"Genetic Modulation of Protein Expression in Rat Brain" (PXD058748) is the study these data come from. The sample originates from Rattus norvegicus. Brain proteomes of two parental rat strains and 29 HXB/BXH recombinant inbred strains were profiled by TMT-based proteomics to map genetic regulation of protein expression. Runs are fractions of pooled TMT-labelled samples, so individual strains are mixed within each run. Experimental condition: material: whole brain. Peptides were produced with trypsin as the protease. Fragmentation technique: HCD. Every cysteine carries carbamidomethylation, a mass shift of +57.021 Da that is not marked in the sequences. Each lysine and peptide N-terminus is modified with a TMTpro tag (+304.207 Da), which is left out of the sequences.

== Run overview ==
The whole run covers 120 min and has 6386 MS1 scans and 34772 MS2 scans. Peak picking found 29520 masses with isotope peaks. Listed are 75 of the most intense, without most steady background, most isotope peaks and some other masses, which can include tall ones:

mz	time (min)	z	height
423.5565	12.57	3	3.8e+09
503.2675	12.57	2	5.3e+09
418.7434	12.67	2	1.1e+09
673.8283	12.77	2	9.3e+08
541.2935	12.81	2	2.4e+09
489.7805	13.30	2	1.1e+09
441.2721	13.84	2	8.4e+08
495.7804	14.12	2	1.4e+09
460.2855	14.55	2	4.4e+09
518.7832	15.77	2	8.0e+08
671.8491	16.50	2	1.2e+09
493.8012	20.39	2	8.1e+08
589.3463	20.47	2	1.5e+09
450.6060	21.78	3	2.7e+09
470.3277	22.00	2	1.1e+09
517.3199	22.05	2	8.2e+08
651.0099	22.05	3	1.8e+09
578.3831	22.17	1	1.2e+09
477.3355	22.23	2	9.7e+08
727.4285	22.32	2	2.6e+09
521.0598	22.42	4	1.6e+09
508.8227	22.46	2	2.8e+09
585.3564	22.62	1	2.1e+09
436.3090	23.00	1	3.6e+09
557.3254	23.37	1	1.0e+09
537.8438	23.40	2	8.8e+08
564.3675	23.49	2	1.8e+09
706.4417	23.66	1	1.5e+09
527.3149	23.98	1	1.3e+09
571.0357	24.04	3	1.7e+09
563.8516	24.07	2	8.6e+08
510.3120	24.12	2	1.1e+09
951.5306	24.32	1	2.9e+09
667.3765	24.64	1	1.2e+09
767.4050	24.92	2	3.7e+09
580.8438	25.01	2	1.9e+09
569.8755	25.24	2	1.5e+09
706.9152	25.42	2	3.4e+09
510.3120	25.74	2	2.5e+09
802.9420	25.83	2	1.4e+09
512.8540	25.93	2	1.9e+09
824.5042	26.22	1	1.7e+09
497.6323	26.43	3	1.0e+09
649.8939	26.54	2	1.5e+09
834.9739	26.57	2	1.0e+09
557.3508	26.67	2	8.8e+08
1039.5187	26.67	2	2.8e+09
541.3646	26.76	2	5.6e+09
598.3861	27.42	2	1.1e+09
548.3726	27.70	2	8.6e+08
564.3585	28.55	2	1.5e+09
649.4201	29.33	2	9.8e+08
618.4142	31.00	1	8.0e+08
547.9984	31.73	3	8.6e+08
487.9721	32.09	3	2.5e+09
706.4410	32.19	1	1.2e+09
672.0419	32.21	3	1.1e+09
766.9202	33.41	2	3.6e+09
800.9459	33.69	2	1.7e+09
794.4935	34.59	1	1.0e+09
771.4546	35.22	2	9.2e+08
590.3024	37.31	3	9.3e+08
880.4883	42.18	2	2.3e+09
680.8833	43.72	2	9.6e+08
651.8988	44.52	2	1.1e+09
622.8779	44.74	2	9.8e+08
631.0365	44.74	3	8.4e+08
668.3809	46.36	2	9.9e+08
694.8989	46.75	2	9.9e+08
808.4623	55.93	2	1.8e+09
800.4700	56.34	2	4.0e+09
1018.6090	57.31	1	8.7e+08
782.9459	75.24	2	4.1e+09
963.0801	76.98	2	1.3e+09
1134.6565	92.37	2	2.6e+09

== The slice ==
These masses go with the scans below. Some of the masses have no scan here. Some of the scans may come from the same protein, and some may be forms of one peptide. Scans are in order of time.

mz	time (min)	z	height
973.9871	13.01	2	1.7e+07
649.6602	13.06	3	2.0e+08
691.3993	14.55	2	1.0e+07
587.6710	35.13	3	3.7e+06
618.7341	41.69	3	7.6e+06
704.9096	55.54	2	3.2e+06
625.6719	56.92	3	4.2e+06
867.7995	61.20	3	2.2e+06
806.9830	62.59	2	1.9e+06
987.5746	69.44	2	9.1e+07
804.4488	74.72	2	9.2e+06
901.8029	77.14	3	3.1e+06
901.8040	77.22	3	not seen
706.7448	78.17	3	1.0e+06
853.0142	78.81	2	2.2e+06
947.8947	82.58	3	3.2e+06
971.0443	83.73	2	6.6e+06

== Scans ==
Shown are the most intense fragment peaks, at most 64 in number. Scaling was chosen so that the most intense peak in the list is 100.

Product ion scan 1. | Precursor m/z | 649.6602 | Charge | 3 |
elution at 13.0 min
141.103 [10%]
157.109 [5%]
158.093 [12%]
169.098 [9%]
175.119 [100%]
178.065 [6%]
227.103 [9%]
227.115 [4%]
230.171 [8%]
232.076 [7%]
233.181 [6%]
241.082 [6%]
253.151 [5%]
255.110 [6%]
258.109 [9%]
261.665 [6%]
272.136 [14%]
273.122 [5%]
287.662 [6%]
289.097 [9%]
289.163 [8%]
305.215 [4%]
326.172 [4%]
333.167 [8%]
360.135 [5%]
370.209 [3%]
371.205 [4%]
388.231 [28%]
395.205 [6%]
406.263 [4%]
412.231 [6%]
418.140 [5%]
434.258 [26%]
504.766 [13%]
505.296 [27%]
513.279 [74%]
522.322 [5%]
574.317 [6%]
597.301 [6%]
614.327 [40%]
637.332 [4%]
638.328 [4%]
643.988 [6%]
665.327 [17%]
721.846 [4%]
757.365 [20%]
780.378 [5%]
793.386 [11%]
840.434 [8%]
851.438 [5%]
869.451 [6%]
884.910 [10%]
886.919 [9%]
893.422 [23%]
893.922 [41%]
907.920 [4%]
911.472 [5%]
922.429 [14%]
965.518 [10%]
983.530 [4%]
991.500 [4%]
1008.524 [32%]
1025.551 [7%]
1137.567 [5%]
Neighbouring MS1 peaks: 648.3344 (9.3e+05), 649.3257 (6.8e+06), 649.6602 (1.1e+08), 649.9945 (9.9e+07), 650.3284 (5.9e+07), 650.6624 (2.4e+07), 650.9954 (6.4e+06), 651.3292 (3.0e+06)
Assignments: 175.119 [y1 +R], 289.163 [y2 +N], 388.231 [y3 +V], 614.327 [y5 +PE], 1025.551 [y9], 513.279 [y9^2+], 721.846 [y12^2+ +CQE], 757.365 [y13^2+ +A], 434.258 [b1 +E], 505.296 [b2 +A], 665.327 [b3 +C], 793.386 [b4 +Q], 922.429 [b5 +E], 780.378 [b11^2+], 157.109 [y1-18], 158.093 [y1-17], 272.136 [y2-17], 371.205 [y3-17], 597.301 [y5-17], 840.434 [y7-17], 911.472 [y8-17], 1008.524 [y9-17], 504.766 [y9-17^2+], 1137.567 [y10-17], 406.263 [a1], 637.332 [a3], 643.988 [precursor-17^3+], 141.103 [internal PA-28], 169.098 [internal PA], 227.103 [internal EP], 232.076 [internal AC], 258.109 [internal QE], 289.097 [internal CQ], 326.172 [internal PEV], 360.135 [internal ACQ], 412.231 [internal PASR], 418.140 [internal CQE], 638.328 [internal PASRPE], 305.215 [cleaved tag]
Match: EACQEPASRPEVNR - firm

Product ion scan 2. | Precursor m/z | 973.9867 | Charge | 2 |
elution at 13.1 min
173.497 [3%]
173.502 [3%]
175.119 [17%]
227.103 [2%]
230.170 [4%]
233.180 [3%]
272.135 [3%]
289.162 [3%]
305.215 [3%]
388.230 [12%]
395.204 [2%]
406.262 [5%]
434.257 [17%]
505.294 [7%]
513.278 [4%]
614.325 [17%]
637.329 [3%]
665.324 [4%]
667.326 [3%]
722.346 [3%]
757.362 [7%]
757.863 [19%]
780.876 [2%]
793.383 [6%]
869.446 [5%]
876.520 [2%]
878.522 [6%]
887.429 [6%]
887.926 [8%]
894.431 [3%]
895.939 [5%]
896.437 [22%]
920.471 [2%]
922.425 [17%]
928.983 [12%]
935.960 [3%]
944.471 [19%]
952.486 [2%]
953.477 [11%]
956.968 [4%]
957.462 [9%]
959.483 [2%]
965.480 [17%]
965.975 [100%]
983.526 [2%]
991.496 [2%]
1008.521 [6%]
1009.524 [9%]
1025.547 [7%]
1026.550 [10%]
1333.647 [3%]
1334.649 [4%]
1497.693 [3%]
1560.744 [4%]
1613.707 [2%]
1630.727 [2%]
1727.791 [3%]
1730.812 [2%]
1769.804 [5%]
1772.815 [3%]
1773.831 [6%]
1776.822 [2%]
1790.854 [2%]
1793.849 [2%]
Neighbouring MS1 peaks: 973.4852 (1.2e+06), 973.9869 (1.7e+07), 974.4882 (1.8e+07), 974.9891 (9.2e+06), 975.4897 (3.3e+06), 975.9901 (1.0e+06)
Same neutral mass as scan 1, in a different charge state and at about the same time. The peaks in common include scan 1's b5, y1, y2, y3, y5, y9, y9^2+ and y13^2+.
Assignments: 175.119 [y1 +R], 289.162 [y2 +N], 388.230 [y3 +V], 614.325 [y5 +PE], 1025.547 [y9], 513.278 [y9^2+], 757.362 [y13^2+], 434.257 [b1 +E], 505.294 [b2 +A], 665.324 [b3 +C], 793.383 [b4 +Q], 922.425 [b5 +E], 1333.647 [b9], 667.326 [b9^2+], 272.135 [y2-17], 1008.521 [y9-17], 406.262 [a1], 637.329 [a3], 894.431 [a5], 965.480 [precursor-17^2+], 305.215 [cleaved tag], 1334.649 [b9 iso1]
Match: EACQEPASRPEVNR - firm

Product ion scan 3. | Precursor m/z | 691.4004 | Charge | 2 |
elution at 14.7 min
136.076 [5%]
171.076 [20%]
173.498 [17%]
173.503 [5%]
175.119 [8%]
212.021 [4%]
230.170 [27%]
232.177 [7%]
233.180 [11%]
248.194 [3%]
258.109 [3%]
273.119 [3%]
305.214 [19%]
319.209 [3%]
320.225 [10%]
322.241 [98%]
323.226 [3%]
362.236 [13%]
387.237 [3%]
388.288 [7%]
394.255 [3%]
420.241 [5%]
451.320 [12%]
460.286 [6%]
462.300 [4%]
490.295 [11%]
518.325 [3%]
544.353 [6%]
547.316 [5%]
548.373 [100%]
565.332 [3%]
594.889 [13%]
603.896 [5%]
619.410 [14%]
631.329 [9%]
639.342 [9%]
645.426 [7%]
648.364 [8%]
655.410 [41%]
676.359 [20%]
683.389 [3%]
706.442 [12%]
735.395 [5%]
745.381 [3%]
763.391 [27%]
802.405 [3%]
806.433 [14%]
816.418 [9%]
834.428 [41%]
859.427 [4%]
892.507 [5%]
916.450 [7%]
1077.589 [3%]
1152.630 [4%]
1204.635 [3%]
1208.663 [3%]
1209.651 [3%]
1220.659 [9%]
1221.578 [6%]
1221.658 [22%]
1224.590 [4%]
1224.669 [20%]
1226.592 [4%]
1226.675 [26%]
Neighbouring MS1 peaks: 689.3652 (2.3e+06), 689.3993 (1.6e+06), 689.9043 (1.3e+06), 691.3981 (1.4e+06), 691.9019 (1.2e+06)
Assignments: 451.320 [y1 +K], 548.373 [y2 +P], 619.410 [y3 +A], 706.442 [y4 +S], 892.507 [y6 +GE], 362.236 [b1 +G], 490.295 [b2 +Q], 547.316 [b3 +G], 676.359 [b4 +E], 763.391 [b5 +S], 834.428 [b6 +A], 745.381 [b5-18], 816.418 [b6-18], 462.300 [a2], 648.364 [a4], 735.395 [a5], 806.433 [a6], 305.214 [cleaved tag]
Match: GQGESAPK - firm

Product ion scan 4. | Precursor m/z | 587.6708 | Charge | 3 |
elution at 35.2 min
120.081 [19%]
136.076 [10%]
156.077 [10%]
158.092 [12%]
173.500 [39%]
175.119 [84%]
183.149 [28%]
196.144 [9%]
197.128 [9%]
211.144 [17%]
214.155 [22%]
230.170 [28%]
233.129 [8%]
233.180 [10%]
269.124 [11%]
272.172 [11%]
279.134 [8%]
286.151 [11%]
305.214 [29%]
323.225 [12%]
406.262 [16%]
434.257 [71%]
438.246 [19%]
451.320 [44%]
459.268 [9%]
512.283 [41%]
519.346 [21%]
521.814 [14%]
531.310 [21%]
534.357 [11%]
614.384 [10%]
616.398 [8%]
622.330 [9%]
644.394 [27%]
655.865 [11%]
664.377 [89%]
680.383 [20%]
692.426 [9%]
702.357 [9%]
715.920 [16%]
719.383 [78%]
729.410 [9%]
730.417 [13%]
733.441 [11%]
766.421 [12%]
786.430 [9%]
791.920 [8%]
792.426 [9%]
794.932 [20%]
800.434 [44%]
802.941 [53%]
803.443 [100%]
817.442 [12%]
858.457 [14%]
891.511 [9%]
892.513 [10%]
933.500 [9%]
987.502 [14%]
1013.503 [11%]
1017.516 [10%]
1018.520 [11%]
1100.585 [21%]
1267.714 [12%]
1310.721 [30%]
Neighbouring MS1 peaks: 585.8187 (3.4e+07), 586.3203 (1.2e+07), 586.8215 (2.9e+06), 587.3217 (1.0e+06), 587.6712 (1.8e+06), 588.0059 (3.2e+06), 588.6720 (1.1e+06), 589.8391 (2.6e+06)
Assignments: 175.119 [y1 +R], 459.268 [y4 +GVQ], 622.330 [y5 +Y], 719.383 [y6 +P], 438.246 [y7^2+ +R], 664.377 [y11^2+], 434.257 [b1 +E], 531.310 [b2 +P], 644.394 [b3 +I], 521.814 [b6^2+ +LER], 680.383 [b9^2+ +PYG], 158.092 [y1-17], 286.151 [y2-17], 702.357 [y6-17], 858.457 [y7-17], 987.502 [y8-17], 1100.585 [y9-17], 1310.721 [y11-17], 655.865 [y11-17^2+], 406.262 [a1], 616.398 [a3], 183.149 [internal PI-28], 211.144 [internal PI], 136.076 [Imm-Y], 305.214 [cleaved tag]
Match: EPILERPYGVQR - firm

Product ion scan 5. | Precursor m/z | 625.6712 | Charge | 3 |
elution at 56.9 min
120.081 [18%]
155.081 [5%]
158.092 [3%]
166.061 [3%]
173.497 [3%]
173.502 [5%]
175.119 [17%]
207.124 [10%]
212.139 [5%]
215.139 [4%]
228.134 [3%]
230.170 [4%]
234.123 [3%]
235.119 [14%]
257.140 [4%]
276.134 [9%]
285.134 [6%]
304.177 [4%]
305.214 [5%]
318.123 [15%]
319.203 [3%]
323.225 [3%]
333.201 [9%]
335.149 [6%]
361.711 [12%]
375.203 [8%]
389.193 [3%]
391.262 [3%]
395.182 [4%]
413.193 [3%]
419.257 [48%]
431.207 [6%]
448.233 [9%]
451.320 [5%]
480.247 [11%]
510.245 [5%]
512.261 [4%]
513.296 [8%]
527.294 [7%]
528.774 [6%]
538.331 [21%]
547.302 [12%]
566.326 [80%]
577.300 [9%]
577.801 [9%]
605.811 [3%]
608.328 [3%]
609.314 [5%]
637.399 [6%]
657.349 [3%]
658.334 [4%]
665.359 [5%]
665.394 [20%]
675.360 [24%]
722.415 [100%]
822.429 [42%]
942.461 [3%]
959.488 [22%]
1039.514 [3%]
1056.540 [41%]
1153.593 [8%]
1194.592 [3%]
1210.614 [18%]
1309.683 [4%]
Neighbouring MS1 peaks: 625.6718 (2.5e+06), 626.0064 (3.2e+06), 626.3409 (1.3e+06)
Assignments: 175.119 [y1 +R], 335.149 [y2 +C], 448.233 [y3 +I], 547.302 [y4 +V], 675.360 [y5 +Q], 822.429 [y6 +F], 959.488 [y7 +H], 480.247 [y7^2+], 1056.540 [y8 +P], 528.774 [y8^2+], 1153.593 [y9 +P], 577.300 [y9^2+], 1210.614 [y10 +G], 605.811 [y10^2+], 1309.683 [y11 +V], 419.257 [b1 +N], 566.326 [b2 +F], 665.394 [b3 +V], 722.415 [b4 +G], 527.294 [b7^2+ +PPH], 158.092 [y1-17], 318.123 [y2-17], 431.207 [y3-17], 658.334 [y5-17], 942.461 [y7-17], 1039.514 [y8-17], 391.262 [a1], 538.331 [a2], 637.399 [a3], 155.081 [internal GP], 207.124 [internal PH-28], 228.134 [internal QV], 235.119 [internal PH], 257.140 [internal HF-28], 276.134 [internal FQ], 285.134 [internal HF], 375.203 [internal FQV], 389.193 [internal GPPH], 413.193 [internal HFQ], 510.245 [internal PHFQ], 512.261 [internal HFQV], 609.314 [internal PHFQV], 120.081 [Imm-F], 305.214 [cleaved tag], 577.801 [y9^2+ iso1]
Match: NFVGPPHFQVICR - firm

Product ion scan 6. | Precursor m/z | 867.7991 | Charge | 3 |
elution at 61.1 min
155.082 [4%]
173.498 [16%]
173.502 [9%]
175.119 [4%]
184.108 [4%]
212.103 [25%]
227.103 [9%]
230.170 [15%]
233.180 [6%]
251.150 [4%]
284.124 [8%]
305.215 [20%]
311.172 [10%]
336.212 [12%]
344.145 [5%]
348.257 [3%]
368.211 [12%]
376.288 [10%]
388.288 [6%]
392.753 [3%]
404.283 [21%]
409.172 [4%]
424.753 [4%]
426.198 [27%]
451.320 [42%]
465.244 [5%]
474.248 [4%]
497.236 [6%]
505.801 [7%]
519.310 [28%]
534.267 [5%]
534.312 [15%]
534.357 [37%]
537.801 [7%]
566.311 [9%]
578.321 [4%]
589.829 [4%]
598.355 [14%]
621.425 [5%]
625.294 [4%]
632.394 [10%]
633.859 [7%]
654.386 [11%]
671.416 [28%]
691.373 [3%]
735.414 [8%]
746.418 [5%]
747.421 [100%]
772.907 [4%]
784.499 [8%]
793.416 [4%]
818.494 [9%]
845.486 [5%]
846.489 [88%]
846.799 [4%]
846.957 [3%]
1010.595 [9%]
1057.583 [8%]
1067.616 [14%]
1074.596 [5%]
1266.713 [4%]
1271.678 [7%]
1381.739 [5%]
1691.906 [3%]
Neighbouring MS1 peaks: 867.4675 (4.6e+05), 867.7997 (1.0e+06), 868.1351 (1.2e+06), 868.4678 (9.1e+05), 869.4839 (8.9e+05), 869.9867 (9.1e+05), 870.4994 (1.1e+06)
Assignments: 451.320 [y1 +K], 598.355 [y2 +M[Oxidation]], 735.414 [y3 +H], 368.211 [y3^2+], 424.753 [y4^2+ +L], 1074.596 [y6 +PE], 537.801 [y6^2+], 566.311 [y7^2+ +G], 772.907 [y11^2+], 404.283 [b1 +V], 519.310 [b2 +D], 632.394 [b3 +I], 747.421 [b4 +D], 846.489 [b5 +V], 1057.583 [b7 +PN], 1271.678 [b9 +VD], 534.357 [y2-64], 671.416 [y3-64], 336.212 [y3-64^2+], 784.499 [y4-64], 392.753 [y4-64^2+], 1010.595 [y6-64], 505.801 [y6-64^2+], 1067.616 [y7-64], 534.312 [y7-64^2+], 1266.713 [y9-64], 1381.739 [y10-64], 1691.906 [y13-64], 376.288 [a1], 818.494 [a5], 155.082 [internal GP], 184.108 [internal PN-28], 212.103 [internal PN], 227.103 [internal PE], 251.150 [internal LH], 284.124 [internal GPE], 311.172 [internal VPN], 344.145 [internal DID], 426.198 [internal DVPN], 497.236 [internal PNVDA], 625.294 [internal PNVDAQ], 305.215 [cleaved tag]
Match: VDIDVPNVDAQGPELHM[Oxidation]K - firm

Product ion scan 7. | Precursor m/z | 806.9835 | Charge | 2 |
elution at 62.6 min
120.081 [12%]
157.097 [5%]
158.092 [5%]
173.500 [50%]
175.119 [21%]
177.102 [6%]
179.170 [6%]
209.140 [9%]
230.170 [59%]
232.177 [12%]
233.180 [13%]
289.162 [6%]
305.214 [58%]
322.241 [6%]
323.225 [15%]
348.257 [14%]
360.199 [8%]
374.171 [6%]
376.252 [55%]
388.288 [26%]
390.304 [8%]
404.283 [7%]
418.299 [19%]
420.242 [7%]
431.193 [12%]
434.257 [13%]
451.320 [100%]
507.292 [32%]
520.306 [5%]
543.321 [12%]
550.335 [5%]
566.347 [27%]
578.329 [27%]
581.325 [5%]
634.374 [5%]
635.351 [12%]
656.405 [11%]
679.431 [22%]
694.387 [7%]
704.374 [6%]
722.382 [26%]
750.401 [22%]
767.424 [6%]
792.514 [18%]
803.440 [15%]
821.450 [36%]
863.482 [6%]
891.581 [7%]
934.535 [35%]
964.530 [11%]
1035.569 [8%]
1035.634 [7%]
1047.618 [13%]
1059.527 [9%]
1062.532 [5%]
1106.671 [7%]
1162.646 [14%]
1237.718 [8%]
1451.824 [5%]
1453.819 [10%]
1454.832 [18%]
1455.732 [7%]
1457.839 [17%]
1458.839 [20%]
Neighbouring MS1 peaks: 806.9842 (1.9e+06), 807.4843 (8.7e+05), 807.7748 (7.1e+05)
Assignments: 451.320 [y1 +K], 566.347 [y2 +D], 679.431 [y3 +L], 792.514 [y4 +L], 891.581 [y5 +V], 1035.634 [y7 +GS], 1106.671 [y8 +A], 1237.718 [y9 +M], 376.252 [b1 +A], 507.292 [b2 +M], 578.329 [b3 +A], 635.351 [b4 +G], 722.382 [b5 +S], 821.450 [b6 +V], 934.535 [b7 +L], 1047.618 [b8 +L], 1162.646 [b9 +D], 704.374 [b5-18], 803.440 [b6-18], 348.257 [a1], 550.335 [a3], 694.387 [a5], 305.214 [cleaved tag]
Match: AMAGSVLLDK - firm

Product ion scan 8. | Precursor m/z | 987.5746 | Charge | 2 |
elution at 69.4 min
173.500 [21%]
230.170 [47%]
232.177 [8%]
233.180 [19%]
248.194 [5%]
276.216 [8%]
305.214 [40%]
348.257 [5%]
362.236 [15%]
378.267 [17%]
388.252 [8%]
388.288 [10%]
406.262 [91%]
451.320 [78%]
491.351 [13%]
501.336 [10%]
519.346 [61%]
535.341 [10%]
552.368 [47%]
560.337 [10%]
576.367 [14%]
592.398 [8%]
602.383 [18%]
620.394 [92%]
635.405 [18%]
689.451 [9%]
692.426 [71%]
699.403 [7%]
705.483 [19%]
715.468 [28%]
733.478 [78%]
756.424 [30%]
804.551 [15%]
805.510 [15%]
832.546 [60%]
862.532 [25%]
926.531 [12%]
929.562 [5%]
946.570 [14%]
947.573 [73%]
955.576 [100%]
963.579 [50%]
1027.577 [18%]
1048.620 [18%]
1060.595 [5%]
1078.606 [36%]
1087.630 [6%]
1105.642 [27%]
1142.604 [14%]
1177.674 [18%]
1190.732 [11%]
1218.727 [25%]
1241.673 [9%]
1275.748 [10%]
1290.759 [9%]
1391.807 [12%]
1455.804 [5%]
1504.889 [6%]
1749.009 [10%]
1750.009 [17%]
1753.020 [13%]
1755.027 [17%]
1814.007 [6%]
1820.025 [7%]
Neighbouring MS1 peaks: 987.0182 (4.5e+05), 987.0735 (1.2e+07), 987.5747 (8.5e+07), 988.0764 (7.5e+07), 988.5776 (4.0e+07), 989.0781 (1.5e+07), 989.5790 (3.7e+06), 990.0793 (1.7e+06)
Assignments: 451.320 [y1 +K], 552.368 [y2 +T], 699.403 [y3 +M[Oxidation]], 756.424 [y4 +G], 926.531 [y6 +GI], 1027.577 [y7 +T], 1142.604 [y8 +D], 1241.673 [y9 +V], 1455.804 [y11 +TI], 406.262 [b1 +T], 519.346 [b2 +L], 620.394 [b3 +T], 733.478 [b4 +I], 832.546 [b5 +V], 947.573 [b6 +D], 1048.620 [b7 +T], 1105.642 [b8 +G], 1218.727 [b9 +I], 1275.748 [b10 +G], 535.341 [y2-17], 635.405 [y3-64], 692.426 [y4-64], 805.510 [y5-64], 862.532 [y6-64], 963.579 [y7-64], 1078.606 [y8-64], 1177.674 [y9-64], 1290.759 [y10-64], 1391.807 [y11-64], 1504.889 [y12-64], 501.336 [b2-18], 602.383 [b3-18], 715.468 [b4-18], 929.562 [b6-18], 1087.630 [b8-18], 378.267 [a1], 491.351 [a2], 592.398 [a3], 705.483 [a4], 804.551 [a5], 1190.732 [a9], 955.576 [precursor-64^2+], 305.214 [cleaved tag]
Match: TLTIVDTGIGM[Oxidation]TK - tentative; else TLTLVDTGIGM[Oxidation]TK - tentative
The I/L forms fit the peaks equally well.

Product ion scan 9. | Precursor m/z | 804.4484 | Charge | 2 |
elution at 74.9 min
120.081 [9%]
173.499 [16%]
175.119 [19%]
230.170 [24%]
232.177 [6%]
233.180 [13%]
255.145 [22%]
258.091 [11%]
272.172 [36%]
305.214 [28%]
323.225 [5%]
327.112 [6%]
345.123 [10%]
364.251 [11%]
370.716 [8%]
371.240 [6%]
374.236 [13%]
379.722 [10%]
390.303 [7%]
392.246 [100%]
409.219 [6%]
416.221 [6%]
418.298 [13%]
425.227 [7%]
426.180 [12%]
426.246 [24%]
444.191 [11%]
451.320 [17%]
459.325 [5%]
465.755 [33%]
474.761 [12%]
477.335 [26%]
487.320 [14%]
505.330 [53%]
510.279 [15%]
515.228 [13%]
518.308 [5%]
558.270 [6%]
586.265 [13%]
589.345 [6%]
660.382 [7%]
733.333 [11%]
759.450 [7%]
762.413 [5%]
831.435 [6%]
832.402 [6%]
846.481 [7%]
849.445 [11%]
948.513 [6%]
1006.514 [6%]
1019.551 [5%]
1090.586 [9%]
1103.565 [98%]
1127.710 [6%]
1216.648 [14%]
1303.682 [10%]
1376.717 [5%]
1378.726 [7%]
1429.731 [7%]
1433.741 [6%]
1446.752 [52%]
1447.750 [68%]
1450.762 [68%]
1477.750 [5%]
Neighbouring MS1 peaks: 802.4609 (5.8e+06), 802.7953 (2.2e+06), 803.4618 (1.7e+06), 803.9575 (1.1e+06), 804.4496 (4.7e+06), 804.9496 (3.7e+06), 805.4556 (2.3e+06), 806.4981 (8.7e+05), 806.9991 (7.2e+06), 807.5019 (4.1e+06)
Assignments: 175.119 [y1 +R], 272.172 [y2 +P], 371.240 [y3 +V], 518.308 [y4 +F], 589.345 [y5 +A], 660.382 [y6 +A], 759.450 [y7 +V], 846.481 [y8 +S], 1006.514 [y9 +C], 1103.565 [y10 +P], 1216.648 [y11 +I], 392.246 [b1 +S], 505.330 [b2 +I], 762.413 [b4 +PC], 849.445 [b5 +S], 948.513 [b6 +V], 1019.551 [b7 +A], 1090.586 [b8 +A], 255.145 [y2-17], 487.320 [b2-18], 831.435 [b5-18], 364.251 [a1], 477.335 [a2], 258.091 [internal PC], 327.112 [internal PCS-18], 345.123 [internal PCS], 444.191 [internal PCSV], 515.228 [internal PCSVA], 586.265 [internal PCSVAA], 120.081 [Imm-F], 305.214 [cleaved tag]
Match: SIPCSVAAFVPR - firm

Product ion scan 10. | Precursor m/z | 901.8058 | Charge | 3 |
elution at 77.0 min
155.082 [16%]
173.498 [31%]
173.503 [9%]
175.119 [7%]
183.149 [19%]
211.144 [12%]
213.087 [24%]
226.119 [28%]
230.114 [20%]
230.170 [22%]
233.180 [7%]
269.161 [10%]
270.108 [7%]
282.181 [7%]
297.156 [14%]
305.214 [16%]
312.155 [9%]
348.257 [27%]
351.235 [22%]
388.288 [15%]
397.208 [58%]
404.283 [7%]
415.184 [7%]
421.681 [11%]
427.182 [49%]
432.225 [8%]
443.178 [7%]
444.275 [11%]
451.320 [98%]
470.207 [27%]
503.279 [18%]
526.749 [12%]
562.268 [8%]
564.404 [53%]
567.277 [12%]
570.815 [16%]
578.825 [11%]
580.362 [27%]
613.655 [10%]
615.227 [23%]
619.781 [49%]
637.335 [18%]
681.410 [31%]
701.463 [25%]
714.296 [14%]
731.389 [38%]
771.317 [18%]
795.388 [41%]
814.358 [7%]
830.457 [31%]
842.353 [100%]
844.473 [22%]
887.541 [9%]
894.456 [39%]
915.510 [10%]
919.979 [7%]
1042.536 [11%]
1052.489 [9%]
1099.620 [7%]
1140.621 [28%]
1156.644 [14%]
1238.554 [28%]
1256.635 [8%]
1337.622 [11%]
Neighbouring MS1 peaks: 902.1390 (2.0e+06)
Assignments: 451.320 [y1 +K], 564.404 [y2 +L], 701.463 [y3 +H], 351.235 [y3^2+], 887.541 [y4 +W], 444.275 [y4^2+], 1099.620 [y6 +PD], 1156.644 [y7 +G], 578.825 [y7^2+], 567.277 [b2 +M[Oxidation]D], 795.388 [b4 +ID], 894.456 [b5 +V], 503.279 [b2-64], 731.389 [b4-64], 830.457 [b5-64], 1042.536 [b7-64], 1256.635 [b9-64], 270.108 [internal GPD], 312.155 [internal DVP], 427.182 [internal DVPD], 305.214 [cleaved tag]
Match: M[Oxidation]DIDVPDVDVQGPDWHLK - firm

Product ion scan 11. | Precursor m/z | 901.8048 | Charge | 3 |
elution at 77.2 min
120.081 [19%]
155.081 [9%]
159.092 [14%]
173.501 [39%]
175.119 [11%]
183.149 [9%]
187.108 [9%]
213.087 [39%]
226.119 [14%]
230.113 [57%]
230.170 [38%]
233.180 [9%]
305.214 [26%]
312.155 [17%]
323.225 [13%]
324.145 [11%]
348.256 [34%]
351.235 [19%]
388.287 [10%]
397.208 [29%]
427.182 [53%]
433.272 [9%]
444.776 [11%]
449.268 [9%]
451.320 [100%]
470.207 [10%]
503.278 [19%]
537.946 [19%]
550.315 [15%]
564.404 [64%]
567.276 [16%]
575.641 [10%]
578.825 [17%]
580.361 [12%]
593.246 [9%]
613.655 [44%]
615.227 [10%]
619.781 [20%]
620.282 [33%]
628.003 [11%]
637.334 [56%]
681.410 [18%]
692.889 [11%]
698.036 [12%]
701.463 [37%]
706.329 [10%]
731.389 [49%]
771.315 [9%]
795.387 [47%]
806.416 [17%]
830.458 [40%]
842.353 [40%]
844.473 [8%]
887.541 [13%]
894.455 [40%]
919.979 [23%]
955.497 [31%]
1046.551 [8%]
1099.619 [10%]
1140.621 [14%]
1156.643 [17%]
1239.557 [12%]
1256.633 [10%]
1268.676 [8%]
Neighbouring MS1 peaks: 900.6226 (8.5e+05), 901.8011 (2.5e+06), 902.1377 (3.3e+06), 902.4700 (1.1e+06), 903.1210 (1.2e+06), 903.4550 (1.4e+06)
Same precursor as scan 10 and at about the same time. The peaks in common include that scan's y1, y2, y3, y3^2+, y4, y6, y7 and y7^2+.
Assignments: 451.320 [y1 +K], 564.404 [y2 +L], 701.463 [y3 +H], 351.235 [y3^2+], 887.541 [y4 +W], 1099.619 [y6 +PD], 550.315 [y6^2+], 1156.643 [y7 +G], 578.825 [y7^2+], 567.276 [b2 +M[Oxidation]D], 795.387 [b4 +ID], 894.455 [b5 +V], 503.278 [b2-64], 731.389 [b4-64], 830.458 [b5-64], 1256.633 [b9-64], 312.155 [internal DVP], 427.182 [internal DVPD], 159.092 [Imm-W], 305.214 [cleaved tag]
Match: M[Oxidation]DIDVPDVDVQGPDWHLK - firm

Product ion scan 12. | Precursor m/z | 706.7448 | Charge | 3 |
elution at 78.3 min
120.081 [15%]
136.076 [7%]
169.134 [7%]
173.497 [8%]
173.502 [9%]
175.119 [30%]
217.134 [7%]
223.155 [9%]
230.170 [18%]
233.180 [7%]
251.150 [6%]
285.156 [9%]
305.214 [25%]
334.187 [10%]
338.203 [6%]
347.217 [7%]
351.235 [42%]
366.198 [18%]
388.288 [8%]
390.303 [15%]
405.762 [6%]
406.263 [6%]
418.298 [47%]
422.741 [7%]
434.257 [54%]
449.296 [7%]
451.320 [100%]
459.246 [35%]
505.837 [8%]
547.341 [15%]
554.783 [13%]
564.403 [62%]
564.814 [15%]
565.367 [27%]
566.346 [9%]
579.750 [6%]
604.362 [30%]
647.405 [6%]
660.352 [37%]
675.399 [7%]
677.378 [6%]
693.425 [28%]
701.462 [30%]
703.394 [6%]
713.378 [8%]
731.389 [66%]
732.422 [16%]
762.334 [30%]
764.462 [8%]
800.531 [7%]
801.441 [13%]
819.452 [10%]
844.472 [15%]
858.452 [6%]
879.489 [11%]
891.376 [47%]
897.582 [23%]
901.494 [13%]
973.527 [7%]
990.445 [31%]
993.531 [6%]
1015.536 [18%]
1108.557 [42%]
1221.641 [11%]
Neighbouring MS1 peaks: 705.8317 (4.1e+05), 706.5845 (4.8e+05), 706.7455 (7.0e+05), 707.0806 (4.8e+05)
Assignments: 451.320 [y1 +K], 564.403 [y2 +L], 701.462 [y3 +H], 351.235 [y3^2+], 800.531 [y4 +V], 897.582 [y5 +P], 449.296 [y5^2+], 505.837 [y6^2+ +L], 418.298 [b1 +L], 565.367 [b2 +F], 693.425 [b3 +Q], 764.462 [b4 +A], 879.489 [b5 +D], 993.531 [b6 +N], 1108.557 [b7 +D], 1221.641 [b8 +L], 390.303 [a1], 223.155 [internal HL-28], 251.150 [internal HL], 334.187 [internal PVH], 120.081 [Imm-F], 305.214 [cleaved tag]
Match: LFQADNDLPVHLK - firm

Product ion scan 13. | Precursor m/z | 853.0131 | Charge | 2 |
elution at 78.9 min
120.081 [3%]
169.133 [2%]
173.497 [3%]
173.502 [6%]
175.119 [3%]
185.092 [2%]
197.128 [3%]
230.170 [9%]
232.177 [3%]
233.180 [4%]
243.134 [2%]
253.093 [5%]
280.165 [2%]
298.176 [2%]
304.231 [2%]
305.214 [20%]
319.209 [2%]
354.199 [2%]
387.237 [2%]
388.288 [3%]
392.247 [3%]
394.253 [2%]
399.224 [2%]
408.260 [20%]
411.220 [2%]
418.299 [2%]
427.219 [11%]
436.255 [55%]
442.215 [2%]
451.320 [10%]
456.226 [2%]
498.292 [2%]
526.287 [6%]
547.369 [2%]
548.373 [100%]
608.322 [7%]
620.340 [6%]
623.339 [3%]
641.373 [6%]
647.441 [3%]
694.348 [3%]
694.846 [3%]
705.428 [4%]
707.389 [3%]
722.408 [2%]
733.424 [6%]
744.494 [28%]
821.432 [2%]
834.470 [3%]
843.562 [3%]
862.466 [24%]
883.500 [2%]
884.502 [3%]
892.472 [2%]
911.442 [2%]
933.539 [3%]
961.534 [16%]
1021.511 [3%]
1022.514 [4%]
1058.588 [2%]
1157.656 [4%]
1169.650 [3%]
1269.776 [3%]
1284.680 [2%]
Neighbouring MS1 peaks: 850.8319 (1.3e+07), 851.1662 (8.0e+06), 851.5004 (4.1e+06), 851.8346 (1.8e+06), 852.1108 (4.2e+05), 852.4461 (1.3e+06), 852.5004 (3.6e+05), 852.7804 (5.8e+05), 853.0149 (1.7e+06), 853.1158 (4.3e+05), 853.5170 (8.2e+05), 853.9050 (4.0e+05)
Assignments: 451.320 [y1 +K], 548.373 [y2 +P], 647.441 [y3 +V], 744.494 [y4 +P], 843.562 [y5 +V], 1269.776 [y9], 436.255 [b1 +M], 620.340 [b3 +PS], 733.424 [b4 +L], 862.466 [b5 +E], 961.534 [b6 +V], 1058.588 [b7 +P], 1157.656 [b8 +V], 408.260 [a1], 705.428 [a4], 834.470 [a5], 933.539 [a6], 169.133 [internal VP-28], 185.092 [internal PS], 197.128 [internal VP], 243.134 [internal LE], 280.165 [internal PSL-18], 298.176 [internal PSL], 427.219 [internal PSLE], 526.287 [internal PSLEV], 623.339 [internal PSLEVP], 305.214 [cleaved tag]
Match: MPSLEVPVPK - firm

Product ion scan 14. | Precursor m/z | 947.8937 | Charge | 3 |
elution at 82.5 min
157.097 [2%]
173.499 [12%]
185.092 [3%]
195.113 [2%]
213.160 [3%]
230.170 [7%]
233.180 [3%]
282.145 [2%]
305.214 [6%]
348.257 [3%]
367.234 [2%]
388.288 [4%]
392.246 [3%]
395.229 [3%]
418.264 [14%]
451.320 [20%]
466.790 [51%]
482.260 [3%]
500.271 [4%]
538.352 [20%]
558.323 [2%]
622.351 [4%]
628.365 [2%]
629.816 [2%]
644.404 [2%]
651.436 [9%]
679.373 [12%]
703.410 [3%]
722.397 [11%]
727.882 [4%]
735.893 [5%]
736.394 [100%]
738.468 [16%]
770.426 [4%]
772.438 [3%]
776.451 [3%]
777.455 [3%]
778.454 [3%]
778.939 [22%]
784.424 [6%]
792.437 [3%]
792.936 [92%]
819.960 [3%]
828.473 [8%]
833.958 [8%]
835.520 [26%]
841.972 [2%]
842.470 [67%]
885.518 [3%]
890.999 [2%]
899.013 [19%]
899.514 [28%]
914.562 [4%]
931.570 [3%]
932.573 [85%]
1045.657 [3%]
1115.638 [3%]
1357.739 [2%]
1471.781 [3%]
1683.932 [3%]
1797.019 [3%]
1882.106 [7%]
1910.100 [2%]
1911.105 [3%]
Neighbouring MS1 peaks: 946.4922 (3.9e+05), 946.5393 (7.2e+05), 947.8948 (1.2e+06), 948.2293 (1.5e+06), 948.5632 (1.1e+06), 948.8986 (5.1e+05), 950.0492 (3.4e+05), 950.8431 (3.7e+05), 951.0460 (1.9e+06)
Assignments: 451.320 [y1 +K], 538.352 [y2 +S], 651.436 [y3 +L], 738.468 [y4 +S], 835.520 [y5 +P], 418.264 [y5^2+], 932.573 [y6 +P], 466.790 [y6^2+], 1045.657 [y7 +I], 392.246 [b1 +S], 1115.638 [b7], 558.323 [b7^2+], 622.351 [b8^2+ +Q], 1357.739 [b9 +N], 679.373 [b9^2+], 1471.781 [b10 +N], 736.394 [b10^2+], 792.936 [b11^2+ +L], 1683.932 [b12 +V], 842.470 [b12^2+], 1797.019 [b13 +L], 899.013 [b13^2+], 1910.100 [b14 +I], 914.562 [y6-18], 644.404 [b3-17], 727.882 [b10-17^2+], 784.424 [b11-17^2+], 833.958 [b12-17^2+], 1882.106 [a14], 157.097 [internal PS-28], 185.092 [internal PS], 195.113 [internal PP], 213.160 [internal LV], 282.145 [internal PPS], 395.229 [internal IPPS], 482.260 [internal PPSLS], 305.214 [cleaved tag], 899.514 [b13^2+ iso1], 1911.105 [b14 iso1]
Match: SLRPEVEQNNLVLIPPSLSK - firm

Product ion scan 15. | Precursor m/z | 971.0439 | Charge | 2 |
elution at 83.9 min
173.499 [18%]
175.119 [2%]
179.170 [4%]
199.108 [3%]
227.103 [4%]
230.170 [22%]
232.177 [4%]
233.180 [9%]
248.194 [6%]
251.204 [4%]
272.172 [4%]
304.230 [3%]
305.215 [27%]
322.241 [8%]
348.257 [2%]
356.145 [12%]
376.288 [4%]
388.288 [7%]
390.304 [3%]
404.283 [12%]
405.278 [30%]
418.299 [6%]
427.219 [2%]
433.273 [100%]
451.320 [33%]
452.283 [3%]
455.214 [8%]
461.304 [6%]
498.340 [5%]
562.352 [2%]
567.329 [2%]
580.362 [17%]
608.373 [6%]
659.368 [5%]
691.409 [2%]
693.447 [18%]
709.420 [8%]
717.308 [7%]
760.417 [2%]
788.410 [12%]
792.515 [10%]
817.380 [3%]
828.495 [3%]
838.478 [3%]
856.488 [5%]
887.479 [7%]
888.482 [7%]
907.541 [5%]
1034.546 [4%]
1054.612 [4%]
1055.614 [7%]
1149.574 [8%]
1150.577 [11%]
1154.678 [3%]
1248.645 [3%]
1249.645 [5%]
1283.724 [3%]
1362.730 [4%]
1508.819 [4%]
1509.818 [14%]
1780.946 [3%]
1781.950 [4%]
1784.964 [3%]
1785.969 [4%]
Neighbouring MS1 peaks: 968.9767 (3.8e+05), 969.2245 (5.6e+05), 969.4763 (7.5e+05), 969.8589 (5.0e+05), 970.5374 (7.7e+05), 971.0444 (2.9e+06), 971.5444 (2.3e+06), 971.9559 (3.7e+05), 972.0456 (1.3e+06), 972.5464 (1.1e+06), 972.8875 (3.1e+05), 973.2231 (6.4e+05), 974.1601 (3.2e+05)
Assignments: 451.320 [y1 +K], 580.362 [y2 +E], 693.447 [y3 +L], 792.515 [y4 +V], 907.541 [y5 +D], 1054.612 [y6 +F], 1508.819 [y10], 433.273 [b1 +Q], 659.368 [b3 +PE], 788.410 [b4 +E], 887.479 [b5 +V], 1034.546 [b6 +F], 1149.574 [b7 +D], 1248.645 [b8 +V], 562.352 [y2-18], 405.278 [a1], 760.417 [a4], 199.108 [internal PE-28], 227.103 [internal PE], 356.145 [internal PEE], 455.214 [internal PEEV], 717.308 [internal PEEVFD], 305.215 [cleaved tag], 888.482 [b5 iso1], 1150.577 [b7 iso1]
Match: QPEEVFDVLEK - firm

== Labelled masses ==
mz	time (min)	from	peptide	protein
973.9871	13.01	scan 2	EACQEPASRPEVNR	Prrt2
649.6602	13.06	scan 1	EACQEPASRPEVNR	Prrt2
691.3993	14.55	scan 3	GQGESAPK	Sec23ip
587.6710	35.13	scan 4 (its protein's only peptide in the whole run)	EPILERPYGVQR	Agtpbp1 (rests on one peptide)
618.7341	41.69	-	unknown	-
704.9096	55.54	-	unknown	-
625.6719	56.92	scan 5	NFVGPPHFQVICR	Cyfip1
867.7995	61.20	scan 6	VDIDVPNVDAQGPELHM[Oxidation]K	Ahnak
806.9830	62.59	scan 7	AMAGSVLLDK	a variant or close relative of Cyfip1
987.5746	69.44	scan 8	TLTIVDTGIGM[Oxidation]TK (I or L uncertain)	Hsp90ab1 (or a close relative)
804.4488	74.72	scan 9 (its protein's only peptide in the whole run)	SIPCSVAAFVPR	Oxsm (rests on one peptide)
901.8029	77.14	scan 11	M[Oxidation]DIDVPDVDVQGPDWHLK	Ahnak
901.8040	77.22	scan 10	M[Oxidation]DIDVPDVDVQGPDWHLK	Ahnak
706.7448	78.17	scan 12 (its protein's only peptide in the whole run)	LFQADNDLPVHLK	Cytochrome c oxidase subunit 7A1, mitochondrial (A6J9U0) (rests on one peptide)
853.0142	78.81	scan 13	MPSLEVPVPK	Ahnak
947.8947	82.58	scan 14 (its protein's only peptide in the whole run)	SLRPEVEQNNLVLIPPSLSK	Igf1r (rests on one peptide)
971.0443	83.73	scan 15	QPEEVFDVLEK	Stk4

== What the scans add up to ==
- Scans 5 and 7: 2 peptides of Cytoplasmic FMR1-interacting protein (Cyfip1, A0ABK0LKV3) or of its close relatives.
- Scans 6, 10, 11 and 13: 3 peptides of AHNAK nucleoprotein (Ahnak, A0ABK0LFP9). These scans cover residues 889-906, 3019-3036 and 4706-4715 of its 5678 residues.